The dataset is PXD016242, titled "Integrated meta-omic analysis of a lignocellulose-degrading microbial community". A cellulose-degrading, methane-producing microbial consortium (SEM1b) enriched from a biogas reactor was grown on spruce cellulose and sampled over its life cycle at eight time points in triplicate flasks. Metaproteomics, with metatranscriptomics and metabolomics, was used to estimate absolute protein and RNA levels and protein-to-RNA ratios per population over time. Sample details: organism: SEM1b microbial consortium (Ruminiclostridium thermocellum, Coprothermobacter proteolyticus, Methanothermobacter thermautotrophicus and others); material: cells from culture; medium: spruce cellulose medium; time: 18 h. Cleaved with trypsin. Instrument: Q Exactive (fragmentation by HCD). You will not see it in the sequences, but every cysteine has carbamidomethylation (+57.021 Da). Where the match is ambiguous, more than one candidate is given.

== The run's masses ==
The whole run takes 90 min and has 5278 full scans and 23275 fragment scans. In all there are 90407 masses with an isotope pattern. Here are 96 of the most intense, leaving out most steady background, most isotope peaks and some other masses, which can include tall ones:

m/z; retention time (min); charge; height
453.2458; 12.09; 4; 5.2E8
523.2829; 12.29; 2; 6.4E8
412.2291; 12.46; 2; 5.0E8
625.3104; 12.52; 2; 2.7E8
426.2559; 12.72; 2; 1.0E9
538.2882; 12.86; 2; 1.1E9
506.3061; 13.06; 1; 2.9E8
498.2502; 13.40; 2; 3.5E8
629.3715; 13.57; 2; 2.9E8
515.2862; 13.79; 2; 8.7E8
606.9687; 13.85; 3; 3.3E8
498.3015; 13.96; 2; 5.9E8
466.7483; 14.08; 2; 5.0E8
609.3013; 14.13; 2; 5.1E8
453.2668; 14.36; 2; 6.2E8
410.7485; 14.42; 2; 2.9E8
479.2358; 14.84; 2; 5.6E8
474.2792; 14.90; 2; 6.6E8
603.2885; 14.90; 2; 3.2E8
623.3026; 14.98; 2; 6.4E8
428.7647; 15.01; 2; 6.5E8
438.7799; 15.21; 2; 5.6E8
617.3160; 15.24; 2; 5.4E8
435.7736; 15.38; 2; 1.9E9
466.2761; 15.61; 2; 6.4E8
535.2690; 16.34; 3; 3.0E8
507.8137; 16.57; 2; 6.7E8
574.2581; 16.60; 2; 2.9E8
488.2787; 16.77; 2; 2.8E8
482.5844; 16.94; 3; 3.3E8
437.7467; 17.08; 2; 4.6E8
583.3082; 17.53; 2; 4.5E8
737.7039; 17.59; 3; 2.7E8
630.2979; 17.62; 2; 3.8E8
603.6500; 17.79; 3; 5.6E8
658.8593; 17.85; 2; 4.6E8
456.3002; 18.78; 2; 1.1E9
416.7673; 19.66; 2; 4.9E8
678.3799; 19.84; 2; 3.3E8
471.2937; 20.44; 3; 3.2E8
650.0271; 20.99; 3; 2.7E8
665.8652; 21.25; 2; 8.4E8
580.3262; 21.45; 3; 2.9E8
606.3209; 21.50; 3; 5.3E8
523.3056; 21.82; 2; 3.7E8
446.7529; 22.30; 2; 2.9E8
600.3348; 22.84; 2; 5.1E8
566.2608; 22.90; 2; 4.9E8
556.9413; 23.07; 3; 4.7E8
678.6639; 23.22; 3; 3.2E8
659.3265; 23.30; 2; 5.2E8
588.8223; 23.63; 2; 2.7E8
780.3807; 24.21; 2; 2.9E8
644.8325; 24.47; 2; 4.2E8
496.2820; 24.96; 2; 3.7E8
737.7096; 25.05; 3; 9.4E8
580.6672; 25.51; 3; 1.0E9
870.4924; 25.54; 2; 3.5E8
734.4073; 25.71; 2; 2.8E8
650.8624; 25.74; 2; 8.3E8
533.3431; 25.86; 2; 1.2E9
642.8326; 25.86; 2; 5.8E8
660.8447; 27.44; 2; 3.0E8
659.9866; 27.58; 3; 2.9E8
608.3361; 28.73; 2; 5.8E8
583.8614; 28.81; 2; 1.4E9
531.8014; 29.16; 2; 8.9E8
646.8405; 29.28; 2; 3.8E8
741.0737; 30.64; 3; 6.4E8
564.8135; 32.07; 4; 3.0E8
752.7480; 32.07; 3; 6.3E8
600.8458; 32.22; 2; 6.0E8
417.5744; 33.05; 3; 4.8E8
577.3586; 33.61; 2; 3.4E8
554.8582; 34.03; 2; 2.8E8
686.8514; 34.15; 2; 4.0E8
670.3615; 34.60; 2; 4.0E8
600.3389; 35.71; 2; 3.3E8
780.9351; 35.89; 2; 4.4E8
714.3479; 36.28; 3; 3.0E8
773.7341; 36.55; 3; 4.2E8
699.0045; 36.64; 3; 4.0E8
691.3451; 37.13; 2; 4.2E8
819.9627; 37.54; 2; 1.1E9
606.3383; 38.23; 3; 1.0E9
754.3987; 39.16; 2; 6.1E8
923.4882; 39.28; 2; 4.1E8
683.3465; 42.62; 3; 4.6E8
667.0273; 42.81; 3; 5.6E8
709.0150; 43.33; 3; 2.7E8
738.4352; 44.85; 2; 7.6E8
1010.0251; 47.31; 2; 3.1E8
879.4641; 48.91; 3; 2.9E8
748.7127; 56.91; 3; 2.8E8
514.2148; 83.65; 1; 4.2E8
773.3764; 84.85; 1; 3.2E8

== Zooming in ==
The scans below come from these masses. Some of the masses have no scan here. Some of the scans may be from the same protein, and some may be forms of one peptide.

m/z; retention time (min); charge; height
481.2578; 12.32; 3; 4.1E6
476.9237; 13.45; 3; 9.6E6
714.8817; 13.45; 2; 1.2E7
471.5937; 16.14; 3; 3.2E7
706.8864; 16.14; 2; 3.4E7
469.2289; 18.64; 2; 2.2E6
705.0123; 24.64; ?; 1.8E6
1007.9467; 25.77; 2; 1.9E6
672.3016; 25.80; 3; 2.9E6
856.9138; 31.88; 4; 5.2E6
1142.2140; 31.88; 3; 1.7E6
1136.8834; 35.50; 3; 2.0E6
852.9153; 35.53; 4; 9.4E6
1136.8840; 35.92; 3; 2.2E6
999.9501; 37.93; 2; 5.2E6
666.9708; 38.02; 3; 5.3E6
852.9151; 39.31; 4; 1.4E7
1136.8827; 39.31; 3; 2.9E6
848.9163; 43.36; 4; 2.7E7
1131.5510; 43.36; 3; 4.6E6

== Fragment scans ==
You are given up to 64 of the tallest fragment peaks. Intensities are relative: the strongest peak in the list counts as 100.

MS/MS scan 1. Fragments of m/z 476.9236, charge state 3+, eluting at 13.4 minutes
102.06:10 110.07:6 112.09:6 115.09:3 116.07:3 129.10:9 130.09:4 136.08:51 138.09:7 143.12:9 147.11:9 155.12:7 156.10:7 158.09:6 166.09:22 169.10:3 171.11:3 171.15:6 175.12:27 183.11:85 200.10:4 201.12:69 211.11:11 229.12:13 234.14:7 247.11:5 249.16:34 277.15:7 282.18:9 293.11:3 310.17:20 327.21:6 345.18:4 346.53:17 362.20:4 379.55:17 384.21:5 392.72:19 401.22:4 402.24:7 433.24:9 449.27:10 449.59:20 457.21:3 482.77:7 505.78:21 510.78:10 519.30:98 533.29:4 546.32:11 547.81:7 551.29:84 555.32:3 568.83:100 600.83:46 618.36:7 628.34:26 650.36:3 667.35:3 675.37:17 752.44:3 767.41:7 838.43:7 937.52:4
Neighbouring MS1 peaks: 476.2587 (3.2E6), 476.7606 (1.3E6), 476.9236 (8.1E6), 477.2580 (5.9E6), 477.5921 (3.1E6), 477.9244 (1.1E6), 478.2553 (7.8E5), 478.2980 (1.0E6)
Proposed sequence: EVVM[Oxidation]GIRPENIR
Chance of being right: 99%
Next best: none
From: ABC transporter related protein (Cthe_1862, A3DGK4, Acetivibrio thermocellus)
Explained peaks: y1 = 175.12 | y3 = 402.24 | y5 = 628.34 | y6 2+ = 392.72 | y7 2+ = 449.27 | y9 2+ = 551.29 | y10 2+ = 600.83 | y11 2+ = 650.36 | b2 = 229.12 | b7 2+ = 401.22 | y1-NH3 = 158.09 | y6-NH3 = 767.41 | y6-NH3 2+ = 384.21 | y8-NH3 = 937.52 | y9-CH4SO 2+ = 519.30 | y10-CH4SO 2+ = 568.83 | y11-CH4SO 2+ = 618.36 | b2-H2O = 211.11 | b3-H2O = 310.17 | b4-H2O = 457.21 | a1 = 102.06 | a2 = 201.12 | GIR internal = 327.21 | immonium R-NH3 = 112.09

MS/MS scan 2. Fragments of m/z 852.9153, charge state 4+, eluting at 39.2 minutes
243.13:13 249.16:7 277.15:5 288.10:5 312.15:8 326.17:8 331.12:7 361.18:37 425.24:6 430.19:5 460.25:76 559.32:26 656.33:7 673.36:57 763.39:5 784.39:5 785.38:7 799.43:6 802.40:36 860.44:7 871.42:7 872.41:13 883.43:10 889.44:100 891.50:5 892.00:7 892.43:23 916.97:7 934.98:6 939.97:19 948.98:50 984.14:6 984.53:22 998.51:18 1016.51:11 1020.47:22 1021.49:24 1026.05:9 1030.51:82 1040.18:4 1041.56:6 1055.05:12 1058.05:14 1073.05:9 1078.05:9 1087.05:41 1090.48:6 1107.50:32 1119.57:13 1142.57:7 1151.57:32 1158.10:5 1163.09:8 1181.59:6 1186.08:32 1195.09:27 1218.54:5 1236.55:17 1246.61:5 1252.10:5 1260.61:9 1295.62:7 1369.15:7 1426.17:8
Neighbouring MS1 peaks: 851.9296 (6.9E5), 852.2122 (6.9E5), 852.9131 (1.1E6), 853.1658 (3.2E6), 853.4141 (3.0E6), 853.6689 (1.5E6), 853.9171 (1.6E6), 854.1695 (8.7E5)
Proposed sequence: EVVM[Oxidation]GIRPENIRDEEIYLESMSENVVEGR
Chance of being right: 90%
Next best: none
From: ABC transporter related protein (Cthe_1862, A3DGK4, Acetivibrio thermocellus)
Explained peaks: y3 = 361.18 | y4 = 460.25 | y5 = 559.32 | y6 = 673.36 | y7 = 802.40 | y8 = 889.44 | y9 = 1020.47 | y10 = 1107.50 | y11 = 1236.55 | b13 2+ = 763.39 | b15 2+ = 892.43 | b16 2+ = 948.98 | b17 2+ = 1030.51 | b18 2+ = 1087.05 | b19 2+ = 1151.57 | b20 2+ = 1195.09 | b21 2+ = 1260.61 | y6-NH3 = 656.33 | y7-NH3 = 785.38 | y8-H2O = 871.42 | y8-NH3 = 872.41 | y10-NH3 = 1090.48 | y11-H2O = 1218.54 | b15-H2O 2+ = 883.43 | b16-H2O 2+ = 939.97 | b17-H2O 2+ = 1021.49 | b18-H2O 2+ = 1078.05 | b19-H2O 2+ = 1142.57 | b20-H2O 2+ = 1186.08 | b21-NH3 2+ = 1252.10 | EI internal = 243.13 | IY-CO internal = 249.16 | IY internal = 277.15 | SEN internal = 331.12 | SENV internal = 430.19

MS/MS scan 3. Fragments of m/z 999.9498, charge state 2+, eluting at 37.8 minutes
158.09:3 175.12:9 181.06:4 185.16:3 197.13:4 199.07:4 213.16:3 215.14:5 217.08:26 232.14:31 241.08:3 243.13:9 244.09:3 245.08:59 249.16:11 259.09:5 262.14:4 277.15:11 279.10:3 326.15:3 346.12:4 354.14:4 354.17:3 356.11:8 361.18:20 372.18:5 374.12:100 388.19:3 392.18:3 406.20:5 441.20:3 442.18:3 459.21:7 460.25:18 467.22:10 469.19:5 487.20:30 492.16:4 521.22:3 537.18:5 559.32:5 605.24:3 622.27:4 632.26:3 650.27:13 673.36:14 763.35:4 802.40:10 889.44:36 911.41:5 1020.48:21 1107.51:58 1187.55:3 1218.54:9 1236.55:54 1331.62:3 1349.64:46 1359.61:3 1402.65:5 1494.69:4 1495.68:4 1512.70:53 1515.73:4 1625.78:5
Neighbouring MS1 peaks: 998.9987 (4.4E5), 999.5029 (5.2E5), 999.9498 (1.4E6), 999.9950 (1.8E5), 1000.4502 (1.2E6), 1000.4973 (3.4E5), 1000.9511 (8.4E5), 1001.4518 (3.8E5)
Compared with scan 2, this peptide measures about 1409.75 Da lighter. The peaks in common include scan 2's y4, y5, y6, y7, y8, y9, y10 and y11.
Proposed sequence: DEEIYLESMSENVVEGR
Chance of being right: 99%
Next best: none
From: ABC transporter related protein (Cthe_1862, A3DGK4, Acetivibrio thermocellus)
Explained peaks: y1 = 175.12 | y2 = 232.14 | y3 = 361.18 | y4 = 460.25 | y5 = 559.32 | y6 = 673.36 | y7 = 802.40 | y8 = 889.44 | y9 = 1020.48 | y10 = 1107.51 | y11 = 1236.55 | y12 = 1349.64 | y13 = 1512.70 | y14 = 1625.78 | b2 = 245.08 | b3 = 374.12 | b4 = 487.20 | b5 = 650.27 | b6 = 763.35 | y1-NH3 = 158.09 | y11-H2O = 1218.54 | y12-H2O = 1331.62 | y13-H2O = 1494.69 | b3-H2O = 356.11 | b4-H2O = 469.19 | b5-H2O = 632.26 | a2 = 217.08 | a3 = 346.12 | a4 = 459.21 | a5 = 622.27 | EI-CO internal = 215.14 | EE-H2O internal = 241.08 | EI internal = 243.13 | EN internal = 244.09 | IY-CO internal = 249.16 | EE internal = 259.09 | IY internal = 277.15 | EEI-H2O internal = 354.17 | EEI internal = 372.18 | EIY-H2O internal = 388.19 | EIY internal = 406.20 | y13-H2O isotope = 1495.68

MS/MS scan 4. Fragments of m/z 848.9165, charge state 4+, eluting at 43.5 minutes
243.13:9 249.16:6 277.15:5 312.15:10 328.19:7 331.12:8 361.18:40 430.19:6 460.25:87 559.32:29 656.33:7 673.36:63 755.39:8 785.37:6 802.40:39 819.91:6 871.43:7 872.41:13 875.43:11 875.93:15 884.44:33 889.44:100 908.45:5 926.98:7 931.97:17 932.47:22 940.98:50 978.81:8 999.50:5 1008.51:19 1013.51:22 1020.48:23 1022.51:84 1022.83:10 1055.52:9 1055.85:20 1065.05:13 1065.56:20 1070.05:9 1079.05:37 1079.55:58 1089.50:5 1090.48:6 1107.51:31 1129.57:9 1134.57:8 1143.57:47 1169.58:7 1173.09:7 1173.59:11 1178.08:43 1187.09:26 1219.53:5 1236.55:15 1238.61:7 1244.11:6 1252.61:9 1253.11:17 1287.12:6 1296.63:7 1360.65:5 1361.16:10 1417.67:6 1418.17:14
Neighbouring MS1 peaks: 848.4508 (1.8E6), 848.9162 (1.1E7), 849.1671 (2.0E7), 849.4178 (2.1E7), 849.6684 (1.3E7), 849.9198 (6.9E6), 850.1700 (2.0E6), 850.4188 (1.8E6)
Relative to scan 2, this peptide measures about 16.00 Da lighter. The peaks in common include that scan's y4, y5, y6, y7, y8, y9, y10 and y11. Moved by the same mass, divided by the ion's charge: scan 2's b13 2+ to 755.39, b15 2+ to 884.44, b16 2+ to 940.98, b17 2+ to 1022.51, b18 2+ to 1079.05.
Proposed sequence: EVVMGIRPENIRDEEIYLESMSENVVEGR
Chance of being right: 98%
Next best: none
From: ABC transporter related protein (Cthe_1862, A3DGK4, Acetivibrio thermocellus)
Explained peaks: y3 = 361.18 | y4 = 460.25 | y5 = 559.32 | y6 = 673.36 | y7 = 802.40 | y8 = 889.44 | y9 = 1020.48 | y10 = 1107.51 | y11 = 1236.55 | y25 3+ = 978.81 | y27 3+ = 1055.52 | b3 = 328.19 | b13 2+ = 755.39 | b14 2+ = 819.91 | b15 2+ = 884.44 | b16 2+ = 940.98 | b17 2+ = 1022.51 | b18 2+ = 1079.05 | b19 2+ = 1143.57 | b20 2+ = 1187.09 | b21 2+ = 1252.61 | b23 2+ = 1360.65 | b24 2+ = 1417.67 | y6-NH3 = 656.33 | y7-NH3 = 785.37 | y8-H2O = 871.43 | y8-NH3 = 872.41 | y10-H2O = 1089.50 | y10-NH3 = 1090.48 | y11-NH3 = 1219.53 | b15-H2O 2+ = 875.43 | b16-H2O 2+ = 931.97 | b16-NH3 2+ = 932.47 | b17-H2O 2+ = 1013.51 | b18-H2O 2+ = 1070.05 | b19-H2O 2+ = 1134.57 | b20-H2O 2+ = 1178.08 | b22-H2O 2+ = 1287.12 | EI internal = 243.13 | IY-CO internal = 249.16 | IY internal = 277.15 | SEN internal = 331.12 | SENV internal = 430.19 | b15-H2O 2+ isotope = 875.93 | y27 3+ isotope = 1055.85 | b18 2+ isotope = 1079.55 | b21 2+ isotope = 1253.11 | b23 2+ isotope = 1361.16 | b24 2+ isotope = 1418.17

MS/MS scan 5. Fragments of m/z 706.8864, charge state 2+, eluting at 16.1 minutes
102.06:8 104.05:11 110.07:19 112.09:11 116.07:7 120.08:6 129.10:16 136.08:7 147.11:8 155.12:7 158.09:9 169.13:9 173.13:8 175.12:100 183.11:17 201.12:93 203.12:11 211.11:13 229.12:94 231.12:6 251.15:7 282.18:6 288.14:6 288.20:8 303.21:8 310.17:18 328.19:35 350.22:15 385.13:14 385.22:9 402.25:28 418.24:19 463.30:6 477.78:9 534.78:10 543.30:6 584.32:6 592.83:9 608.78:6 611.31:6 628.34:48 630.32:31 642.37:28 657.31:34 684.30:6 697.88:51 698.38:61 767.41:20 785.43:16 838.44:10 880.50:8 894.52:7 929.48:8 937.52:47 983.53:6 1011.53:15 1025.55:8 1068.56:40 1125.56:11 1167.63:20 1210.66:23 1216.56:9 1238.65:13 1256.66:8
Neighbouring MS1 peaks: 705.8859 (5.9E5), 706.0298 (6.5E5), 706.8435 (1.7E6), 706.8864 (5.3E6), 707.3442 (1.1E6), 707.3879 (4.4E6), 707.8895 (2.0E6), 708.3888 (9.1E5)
Compared with scan 1, this peptide measures about 15.99 Da lighter. Recurring here: scan 1's b2, y1, y3 and y5. Moved by the same mass, divided by the ion's charge: scan 1's y9 2+ to 543.30, y10 2+ to 592.83, y11 2+ to 642.37.
Proposed sequence: EVVMGIRPENIR
Chance of being right: 99%
Next best: none
From: ABC transporter related protein (Cthe_1862, A3DGK4, Acetivibrio thermocellus)
Explained peaks: y1 = 175.12 | y2 = 288.20 | y3 = 402.25 | y5 = 628.34 | y8 2+ = 477.78 | y9 2+ = 543.30 | y10 2+ = 592.83 | y11 2+ = 642.37 | b2 = 229.12 | b3 = 328.19 | b7 = 785.43 | b9 = 1011.53 | b10 = 1125.56 | b11 = 1238.65 | y1-NH3 = 158.09 | y3-NH3 = 385.22 | y7-NH3 = 880.50 | y8-NH3 = 937.52 | y9-NH3 = 1068.56 | y9-NH3 2+ = 534.78 | y10-NH3 = 1167.63 | y10-NH3 2+ = 584.32 | b2-H2O = 211.11 | b3-H2O = 310.17 | b7-H2O = 767.41 | a1 = 102.06 | a2 = 201.12 | a9 = 983.53 | a11 = 1210.66 | precursor-H2O 2+ = 697.88 | VM-CO internal = 203.12 | VM internal = 231.12 | VMG internal = 288.14 | immonium M = 104.05 | immonium R-NH3 = 112.09 | precursor-H2O 2+ isotope = 698.38

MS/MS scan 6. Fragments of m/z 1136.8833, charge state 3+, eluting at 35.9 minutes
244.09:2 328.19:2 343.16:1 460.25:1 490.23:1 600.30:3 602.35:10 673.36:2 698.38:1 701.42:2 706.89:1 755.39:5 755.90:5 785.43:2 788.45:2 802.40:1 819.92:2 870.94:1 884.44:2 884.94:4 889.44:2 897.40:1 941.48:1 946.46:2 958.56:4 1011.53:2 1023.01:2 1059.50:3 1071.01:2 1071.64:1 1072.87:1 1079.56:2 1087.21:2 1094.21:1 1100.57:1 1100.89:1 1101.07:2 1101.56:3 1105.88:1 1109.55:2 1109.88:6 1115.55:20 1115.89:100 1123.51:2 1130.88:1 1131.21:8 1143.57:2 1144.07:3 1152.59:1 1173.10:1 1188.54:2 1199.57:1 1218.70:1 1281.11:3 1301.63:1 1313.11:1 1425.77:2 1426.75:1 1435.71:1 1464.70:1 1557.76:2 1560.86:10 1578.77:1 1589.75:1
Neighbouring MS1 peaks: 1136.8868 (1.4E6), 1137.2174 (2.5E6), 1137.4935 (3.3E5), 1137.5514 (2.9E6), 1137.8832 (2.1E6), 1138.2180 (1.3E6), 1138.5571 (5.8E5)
Same neutral mass as scan 2, at another charge, but 3 min earlier. A modification may sit on another residue here, which would move the fragments between the two sites. The peaks in common include that scan's y4, y6, y7 and y8.
Proposed sequence: EVVMGIRPENIRDEEIYLESM[Oxidation]SENVVEGR
Chance of being right: 90%
Next best: none
From: ABC transporter related protein (Cthe_1862, A3DGK4, Acetivibrio thermocellus)
Explained peaks: y4 = 460.25 | y6 = 673.36 | y7 = 802.40 | y8 = 889.44 | y10 = 1123.51 | y20 2+ = 1199.57 | b3 = 328.19 | b7 = 785.43 | b9 = 1011.53 | b13 2+ = 755.39 | b14 2+ = 819.92 | b15 2+ = 884.44 | b19 2+ = 1143.57 | y10-CH4SO = 1059.50 | y11-CH4SO = 1188.54 | y12-CH4SO = 1301.63 | y13-CH4SO = 1464.70 | precursor-CH4SO 3+ = 1115.55 | precursor-H2O 3+ = 1130.88 | precursor-NH3 3+ = 1131.21 | b13 2+ isotope = 755.90 | b15 2+ isotope = 884.94 | b19 2+ isotope = 1144.07

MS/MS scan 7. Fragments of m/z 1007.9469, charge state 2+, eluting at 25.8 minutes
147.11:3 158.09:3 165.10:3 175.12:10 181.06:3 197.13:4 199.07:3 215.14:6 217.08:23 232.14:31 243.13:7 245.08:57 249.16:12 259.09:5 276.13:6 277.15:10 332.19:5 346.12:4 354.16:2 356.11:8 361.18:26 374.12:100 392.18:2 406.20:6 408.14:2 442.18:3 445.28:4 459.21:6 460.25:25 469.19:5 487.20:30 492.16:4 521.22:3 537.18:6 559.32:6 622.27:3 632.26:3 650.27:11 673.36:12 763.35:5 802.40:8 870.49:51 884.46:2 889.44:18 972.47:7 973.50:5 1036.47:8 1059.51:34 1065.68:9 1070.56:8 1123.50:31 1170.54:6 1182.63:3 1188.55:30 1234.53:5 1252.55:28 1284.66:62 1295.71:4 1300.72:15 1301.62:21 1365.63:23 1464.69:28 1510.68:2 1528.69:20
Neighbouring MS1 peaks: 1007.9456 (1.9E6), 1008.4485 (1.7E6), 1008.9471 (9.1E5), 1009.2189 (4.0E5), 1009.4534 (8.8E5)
Against scan 3, this peptide measures about 15.99 Da heavier. The peaks in common include that scan's y1, y2, y3, y4, y5, y6, y7 and y8. Moved by the same mass: that scan's y9 to 1036.47, y10 to 1123.50, y11 to 1252.55, y12 to 1365.63, y13 to 1528.69.
Proposed sequence: DEEIYLESM[Oxidation]SENVVEGR
Chance of being right: 99%
Next best: none
From: ABC transporter related protein (Cthe_1862, A3DGK4, Acetivibrio thermocellus)
Explained peaks: y1 = 175.12 | y2 = 232.14 | y3 = 361.18 | y4 = 460.25 | y5 = 559.32 | y6 = 673.36 | y7 = 802.40 | y8 = 889.44 | y9 = 1036.47 | y10 = 1123.50 | y11 = 1252.55 | y12 = 1365.63 | y13 = 1528.69 | b2 = 245.08 | b3 = 374.12 | b4 = 487.20 | b5 = 650.27 | b6 = 763.35 | y1-NH3 = 158.09 | y9-CH4SO = 972.47 | y10-CH4SO = 1059.51 | y11-CH4SO = 1188.55 | y11-H2O = 1234.53 | y13-CH4SO = 1464.69 | y13-H2O = 1510.68 | b3-H2O = 356.11 | b4-H2O = 469.19 | b5-H2O = 632.26 | a2 = 217.08 | a3 = 346.12 | a4 = 459.21 | a5 = 622.27 | EI-CO internal = 215.14 | EI internal = 243.13 | IY-CO internal = 249.16 | EE internal = 259.09 | IY internal = 277.15 | EIY internal = 406.20

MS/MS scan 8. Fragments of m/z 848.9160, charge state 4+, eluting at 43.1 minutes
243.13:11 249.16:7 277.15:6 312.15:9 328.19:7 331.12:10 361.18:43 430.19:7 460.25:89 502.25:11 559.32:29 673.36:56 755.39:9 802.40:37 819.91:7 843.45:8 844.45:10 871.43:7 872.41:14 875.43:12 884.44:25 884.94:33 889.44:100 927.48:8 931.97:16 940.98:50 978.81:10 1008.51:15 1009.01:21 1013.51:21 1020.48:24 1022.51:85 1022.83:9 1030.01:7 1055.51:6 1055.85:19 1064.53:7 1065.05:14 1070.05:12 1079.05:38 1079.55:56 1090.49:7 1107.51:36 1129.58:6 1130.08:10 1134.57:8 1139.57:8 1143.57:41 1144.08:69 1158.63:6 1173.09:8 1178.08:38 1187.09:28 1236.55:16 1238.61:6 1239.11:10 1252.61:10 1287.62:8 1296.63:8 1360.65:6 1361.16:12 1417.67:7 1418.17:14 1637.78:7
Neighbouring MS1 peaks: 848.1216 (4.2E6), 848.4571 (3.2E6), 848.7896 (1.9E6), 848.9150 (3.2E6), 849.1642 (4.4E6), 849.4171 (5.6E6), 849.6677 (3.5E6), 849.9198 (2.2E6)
The same precursor as scan 4 and at about the same time. Recurring here: scan 4's y6, y7, y8, y9, y10, y11, y25 3+ and y27 3+.
Proposed sequence: EVVMGIRPENIRDEEIYLESMSENVVEGR
Chance of being right: 99%
Next best: none
From: ABC transporter related protein (Cthe_1862, A3DGK4, Acetivibrio thermocellus)
Explained peaks: y3 = 361.18 | y4 = 460.25 | y5 = 559.32 | y6 = 673.36 | y7 = 802.40 | y8 = 889.44 | y9 = 1020.48 | y10 = 1107.51 | y11 = 1236.55 | y25 3+ = 978.81 | y27 3+ = 1055.51 | b3 = 328.19 | b13 2+ = 755.39 | b14 2+ = 819.91 | b15 2+ = 884.44 | b16 2+ = 940.98 | b17 2+ = 1022.51 | b18 2+ = 1079.05 | b19 2+ = 1143.57 | b20 2+ = 1187.09 | b21 2+ = 1252.61 | b23 2+ = 1360.65 | b24 2+ = 1417.67 | y8-H2O = 871.43 | y8-NH3 = 872.41 | y10-NH3 = 1090.49 | b15-H2O 2+ = 875.43 | b16-H2O 2+ = 931.97 | b17-H2O 2+ = 1013.51 | b18-H2O 2+ = 1070.05 | b20-H2O 2+ = 1178.08 | b22-NH3 2+ = 1287.62 | EI internal = 243.13 | IY-CO internal = 249.16 | IY internal = 277.15 | SEN internal = 331.12 | SENV internal = 430.19 | b15 2+ isotope = 884.94 | y27 3+ isotope = 1055.85 | b18 2+ isotope = 1079.55 | b19 2+ isotope = 1144.08 | b24 2+ isotope = 1418.17

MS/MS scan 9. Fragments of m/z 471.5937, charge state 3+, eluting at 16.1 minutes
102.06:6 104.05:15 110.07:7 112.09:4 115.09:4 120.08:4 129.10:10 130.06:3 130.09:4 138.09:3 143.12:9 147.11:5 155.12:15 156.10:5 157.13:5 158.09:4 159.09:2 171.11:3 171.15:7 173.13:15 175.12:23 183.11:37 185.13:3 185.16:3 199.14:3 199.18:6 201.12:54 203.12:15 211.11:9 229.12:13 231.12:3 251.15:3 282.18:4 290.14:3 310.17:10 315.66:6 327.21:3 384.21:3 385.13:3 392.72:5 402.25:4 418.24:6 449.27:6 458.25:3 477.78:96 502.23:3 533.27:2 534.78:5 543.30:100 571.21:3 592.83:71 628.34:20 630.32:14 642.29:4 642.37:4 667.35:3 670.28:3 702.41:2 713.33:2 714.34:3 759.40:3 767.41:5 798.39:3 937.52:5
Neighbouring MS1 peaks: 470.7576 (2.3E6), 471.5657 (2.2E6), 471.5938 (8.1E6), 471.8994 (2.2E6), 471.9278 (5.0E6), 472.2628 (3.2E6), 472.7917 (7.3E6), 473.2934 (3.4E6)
Same neutral mass as scan 5, at another charge and at about the same time. Shared peaks include that scan's b2, y1, y3, y5, y8 2+, y9 2+, y10 2+ and y11 2+.
Proposed sequence: EVVMGIRPENIR
Chance of being right: 99%
Next best: none
From: ABC transporter related protein (Cthe_1862, A3DGK4, Acetivibrio thermocellus)
Explained peaks: y1 = 175.12 | y3 = 402.25 | y5 = 628.34 | y6 2+ = 392.72 | y7 2+ = 449.27 | y8 2+ = 477.78 | y9 2+ = 543.30 | y10 2+ = 592.83 | y11 2+ = 642.37 | b2 = 229.12 | y1-NH3 = 158.09 | y8-NH3 = 937.52 | y9-NH3 2+ = 534.78 | b2-H2O = 211.11 | b3-H2O = 310.17 | a1 = 102.06 | a2 = 201.12 | GI-CO internal = 143.12 | GI internal = 171.11 | VV-CO internal = 171.15 | VV internal = 199.14 | VM-CO internal = 203.12 | VM internal = 231.12 | GIR internal = 327.21 | MGIR internal = 458.25 | immonium M = 104.05 | immonium R-NH3 = 112.09

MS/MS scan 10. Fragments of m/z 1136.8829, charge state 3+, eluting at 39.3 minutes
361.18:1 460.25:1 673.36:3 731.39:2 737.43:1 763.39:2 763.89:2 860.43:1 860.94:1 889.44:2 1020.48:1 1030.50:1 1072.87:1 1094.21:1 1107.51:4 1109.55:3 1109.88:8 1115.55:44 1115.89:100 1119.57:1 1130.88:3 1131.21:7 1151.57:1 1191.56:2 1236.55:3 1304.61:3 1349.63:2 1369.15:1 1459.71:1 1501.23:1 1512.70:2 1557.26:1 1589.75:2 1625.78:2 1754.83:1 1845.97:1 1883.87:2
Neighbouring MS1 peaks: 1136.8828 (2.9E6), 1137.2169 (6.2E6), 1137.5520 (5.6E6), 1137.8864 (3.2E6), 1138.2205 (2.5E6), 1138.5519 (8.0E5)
Same precursor as scan 6, but 3 min later. A modification may sit on another residue here, which would move the fragments between the two sites. Recurring here: scan 6's y4, y6 and y8.
Proposed sequence: EVVM[Oxidation]GIRPENIRDEEIYLESMSENVVEGR
Chance of being right: 99%
Next best: none
From: ABC transporter related protein (Cthe_1862, A3DGK4, Acetivibrio thermocellus)
Explained peaks: y3 = 361.18 | y4 = 460.25 | y6 = 673.36 | y8 = 889.44 | y9 = 1020.48 | y10 = 1107.51 | y11 = 1236.55 | y12 = 1349.63 | y13 = 1512.70 | y14 = 1625.78 | y15 = 1754.83 | y16 = 1883.87 | y20 2+ = 1191.56 | y22 2+ = 1304.61 | b13 2+ = 763.39 | b17 2+ = 1030.50 | b19 2+ = 1151.57 | b7-CH4SO = 737.43 | precursor-CH4SO 3+ = 1115.55 | precursor-H2O 3+ = 1130.88 | precursor-NH3 3+ = 1131.21 | b13 2+ isotope = 763.89 | precursor-CH4SO 3+ isotope = 1115.89

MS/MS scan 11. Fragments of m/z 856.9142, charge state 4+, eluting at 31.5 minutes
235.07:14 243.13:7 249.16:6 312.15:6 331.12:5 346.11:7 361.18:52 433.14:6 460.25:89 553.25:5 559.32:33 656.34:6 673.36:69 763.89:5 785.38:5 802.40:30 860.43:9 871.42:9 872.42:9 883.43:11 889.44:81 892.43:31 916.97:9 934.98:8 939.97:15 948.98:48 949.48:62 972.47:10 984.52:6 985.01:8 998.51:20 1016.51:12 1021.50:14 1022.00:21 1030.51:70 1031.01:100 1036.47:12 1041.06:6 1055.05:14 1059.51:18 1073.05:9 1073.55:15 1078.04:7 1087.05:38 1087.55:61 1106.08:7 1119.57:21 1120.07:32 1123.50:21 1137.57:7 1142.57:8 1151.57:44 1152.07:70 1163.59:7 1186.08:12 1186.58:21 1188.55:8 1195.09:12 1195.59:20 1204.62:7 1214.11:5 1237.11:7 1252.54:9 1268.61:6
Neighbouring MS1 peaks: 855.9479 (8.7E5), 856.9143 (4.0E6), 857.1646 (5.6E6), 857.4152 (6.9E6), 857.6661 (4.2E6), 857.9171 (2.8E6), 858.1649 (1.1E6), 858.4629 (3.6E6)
Relative to scan 2, this peptide measures about 16.00 Da heavier. The peaks in common include that scan's b19 2+, b20 2+, y3, y4, y5, y6, y7 and y8. Moved by the same mass, divided by the ion's charge: that scan's b21 2+ to 1268.61, y9 to 1036.47, y10 to 1123.50, y11 to 1252.54.
Proposed sequence: EVVM[Oxidation]GIRPENIRDEEIYLESM[Oxidation]SENVVEGR
Chance of being right: 90%
Next best: none
From: ABC transporter related protein (Cthe_1862, A3DGK4, Acetivibrio thermocellus)
Explained peaks: y3 = 361.18 | y4 = 460.25 | y5 = 559.32 | y6 = 673.36 | y7 = 802.40 | y8 = 889.44 | y9 = 1036.47 | y10 = 1123.50 | y11 = 1252.54 | b15 2+ = 892.43 | b16 2+ = 948.98 | b17 2+ = 1030.51 | b18 2+ = 1087.05 | b19 2+ = 1151.57 | b20 2+ = 1195.09 | b21 2+ = 1268.61 | y6-NH3 = 656.34 | y7-NH3 = 785.38 | y8-H2O = 871.42 | y8-NH3 = 872.42 | y9-CH4SO = 972.47 | y10-CH4SO = 1059.51 | y10-H2O 2+ = 553.25 | y11-CH4SO = 1188.55 | b15-H2O 2+ = 883.43 | b16-H2O 2+ = 939.97 | b17-H2O 2+ = 1021.50 | b18-H2O 2+ = 1078.04 | b19-H2O 2+ = 1142.57 | b20-H2O 2+ = 1186.08 | b20-NH3 2+ = 1186.58 | SM[Oxidation] internal = 235.07 | EI internal = 243.13 | SEN internal = 331.12 | b16 2+ isotope = 949.48 | b17-H2O 2+ isotope = 1022.00 | b17 2+ isotope = 1031.01 | b18 2+ isotope = 1087.55 | b19 2+ isotope = 1152.07 | b20 2+ isotope = 1195.59

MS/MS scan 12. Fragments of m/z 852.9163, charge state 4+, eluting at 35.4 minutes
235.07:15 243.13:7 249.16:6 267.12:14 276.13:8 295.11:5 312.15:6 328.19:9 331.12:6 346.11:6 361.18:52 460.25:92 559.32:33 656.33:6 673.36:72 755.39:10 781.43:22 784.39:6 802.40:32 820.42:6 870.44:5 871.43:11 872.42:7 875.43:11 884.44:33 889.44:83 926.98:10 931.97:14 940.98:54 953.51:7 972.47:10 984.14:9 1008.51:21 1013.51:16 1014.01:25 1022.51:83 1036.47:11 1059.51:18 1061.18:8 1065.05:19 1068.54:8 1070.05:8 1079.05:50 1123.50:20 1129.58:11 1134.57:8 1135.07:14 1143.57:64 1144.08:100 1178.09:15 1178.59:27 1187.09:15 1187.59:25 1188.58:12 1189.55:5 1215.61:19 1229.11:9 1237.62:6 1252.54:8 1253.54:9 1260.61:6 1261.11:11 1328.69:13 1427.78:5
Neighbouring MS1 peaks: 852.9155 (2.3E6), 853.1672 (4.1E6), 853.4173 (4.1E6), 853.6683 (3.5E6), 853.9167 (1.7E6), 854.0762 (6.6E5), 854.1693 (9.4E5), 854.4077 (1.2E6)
Same precursor as scan 2, but 4 min earlier. A modification may sit on another residue here, which would move the fragments between the two sites. Shared peaks include that scan's b21 2+, y3, y4, y5, y6, y7 and y8.
Proposed sequence: EVVMGIRPENIRDEEIYLESM[Oxidation]SENVVEGR
Chance of being right: 99%
Next best: none
From: ABC transporter related protein (Cthe_1862, A3DGK4, Acetivibrio thermocellus)
Explained peaks: y3 = 361.18 | y4 = 460.25 | y5 = 559.32 | y6 = 673.36 | y7 = 802.40 | y8 = 889.44 | y9 = 1036.47 | y10 = 1123.50 | y11 = 1252.54 | y25 3+ = 984.14 | b3 = 328.19 | b13 2+ = 755.39 | b15 2+ = 884.44 | b16 2+ = 940.98 | b17 2+ = 1022.51 | b18 2+ = 1079.05 | b19 2+ = 1143.57 | b20 2+ = 1187.09 | b21 2+ = 1260.61 | y6-NH3 = 656.33 | y7-H2O = 784.39 | y8-H2O = 871.43 | y8-NH3 = 872.42 | y9-CH4SO = 972.47 | y10-CH4SO = 1059.51 | b15-H2O 2+ = 875.43 | b16-H2O 2+ = 931.97 | b17-H2O 2+ = 1013.51 | b18-H2O 2+ = 1070.05 | b19-H2O 2+ = 1134.57 | b20-H2O 2+ = 1178.09 | b20-NH3 2+ = 1178.59 | SM[Oxidation] internal = 235.07 | EI internal = 243.13 | SEN internal = 331.12 | b17-H2O 2+ isotope = 1014.01 | b19-H2O 2+ isotope = 1135.07 | b19 2+ isotope = 1144.08 | b20 2+ isotope = 1187.59 | y11 isotope = 1253.54 | b21 2+ isotope = 1261.11

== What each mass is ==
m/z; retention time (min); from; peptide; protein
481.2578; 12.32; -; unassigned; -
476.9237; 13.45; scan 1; EVVM[Oxidation]GIRPENIR; ABC transporter related protein (A3DGK4)
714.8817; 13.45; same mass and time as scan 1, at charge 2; EVVM[Oxidation]GIRPENIR; ABC transporter related protein (A3DGK4)
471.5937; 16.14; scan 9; EVVMGIRPENIR; ABC transporter related protein (A3DGK4)
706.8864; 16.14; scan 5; EVVMGIRPENIR; ABC transporter related protein (A3DGK4)
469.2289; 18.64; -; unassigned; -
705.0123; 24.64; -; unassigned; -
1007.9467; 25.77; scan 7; DEEIYLESM[Oxidation]SENVVEGR; ABC transporter related protein (A3DGK4)
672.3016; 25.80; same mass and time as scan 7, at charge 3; DEEIYLESM[Oxidation]SENVVEGR; ABC transporter related protein (A3DGK4)
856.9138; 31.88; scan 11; EVVM[Oxidation]GIRPENIRDEEIYLESM[Oxidation]SENVVEGR; ABC transporter related protein (A3DGK4)
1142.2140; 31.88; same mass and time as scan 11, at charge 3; EVVM[Oxidation]GIRPENIRDEEIYLESM[Oxidation]SENVVEGR; ABC transporter related protein (A3DGK4)
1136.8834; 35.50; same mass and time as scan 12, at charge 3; EVVMGIRPENIRDEEIYLESM[Oxidation]SENVVEGR; ABC transporter related protein (A3DGK4)
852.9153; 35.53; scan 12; EVVMGIRPENIRDEEIYLESM[Oxidation]SENVVEGR; ABC transporter related protein (A3DGK4)
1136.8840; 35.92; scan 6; EVVMGIRPENIRDEEIYLESM[Oxidation]SENVVEGR; ABC transporter related protein (A3DGK4)
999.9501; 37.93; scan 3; DEEIYLESMSENVVEGR; ABC transporter related protein (A3DGK4)
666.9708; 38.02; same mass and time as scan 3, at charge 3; DEEIYLESMSENVVEGR; ABC transporter related protein (A3DGK4)
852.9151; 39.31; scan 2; EVVM[Oxidation]GIRPENIRDEEIYLESMSENVVEGR; ABC transporter related protein (A3DGK4)
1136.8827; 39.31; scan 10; EVVM[Oxidation]GIRPENIRDEEIYLESMSENVVEGR; ABC transporter related protein (A3DGK4)
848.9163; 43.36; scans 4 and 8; EVVMGIRPENIRDEEIYLESMSENVVEGR; ABC transporter related protein (A3DGK4)
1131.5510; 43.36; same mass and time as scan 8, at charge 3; EVVMGIRPENIRDEEIYLESMSENVVEGR; ABC transporter related protein (A3DGK4)

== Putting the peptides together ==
- Scans 1, 2, 3, 4, 5, 6, 7, 8, 9, 10, 11 and 12: 3 peptides of ABC transporter related protein (Cthe_1862, A3DGK4, Acetivibrio thermocellus). These scans cover residues 282-310 of its 370 residues.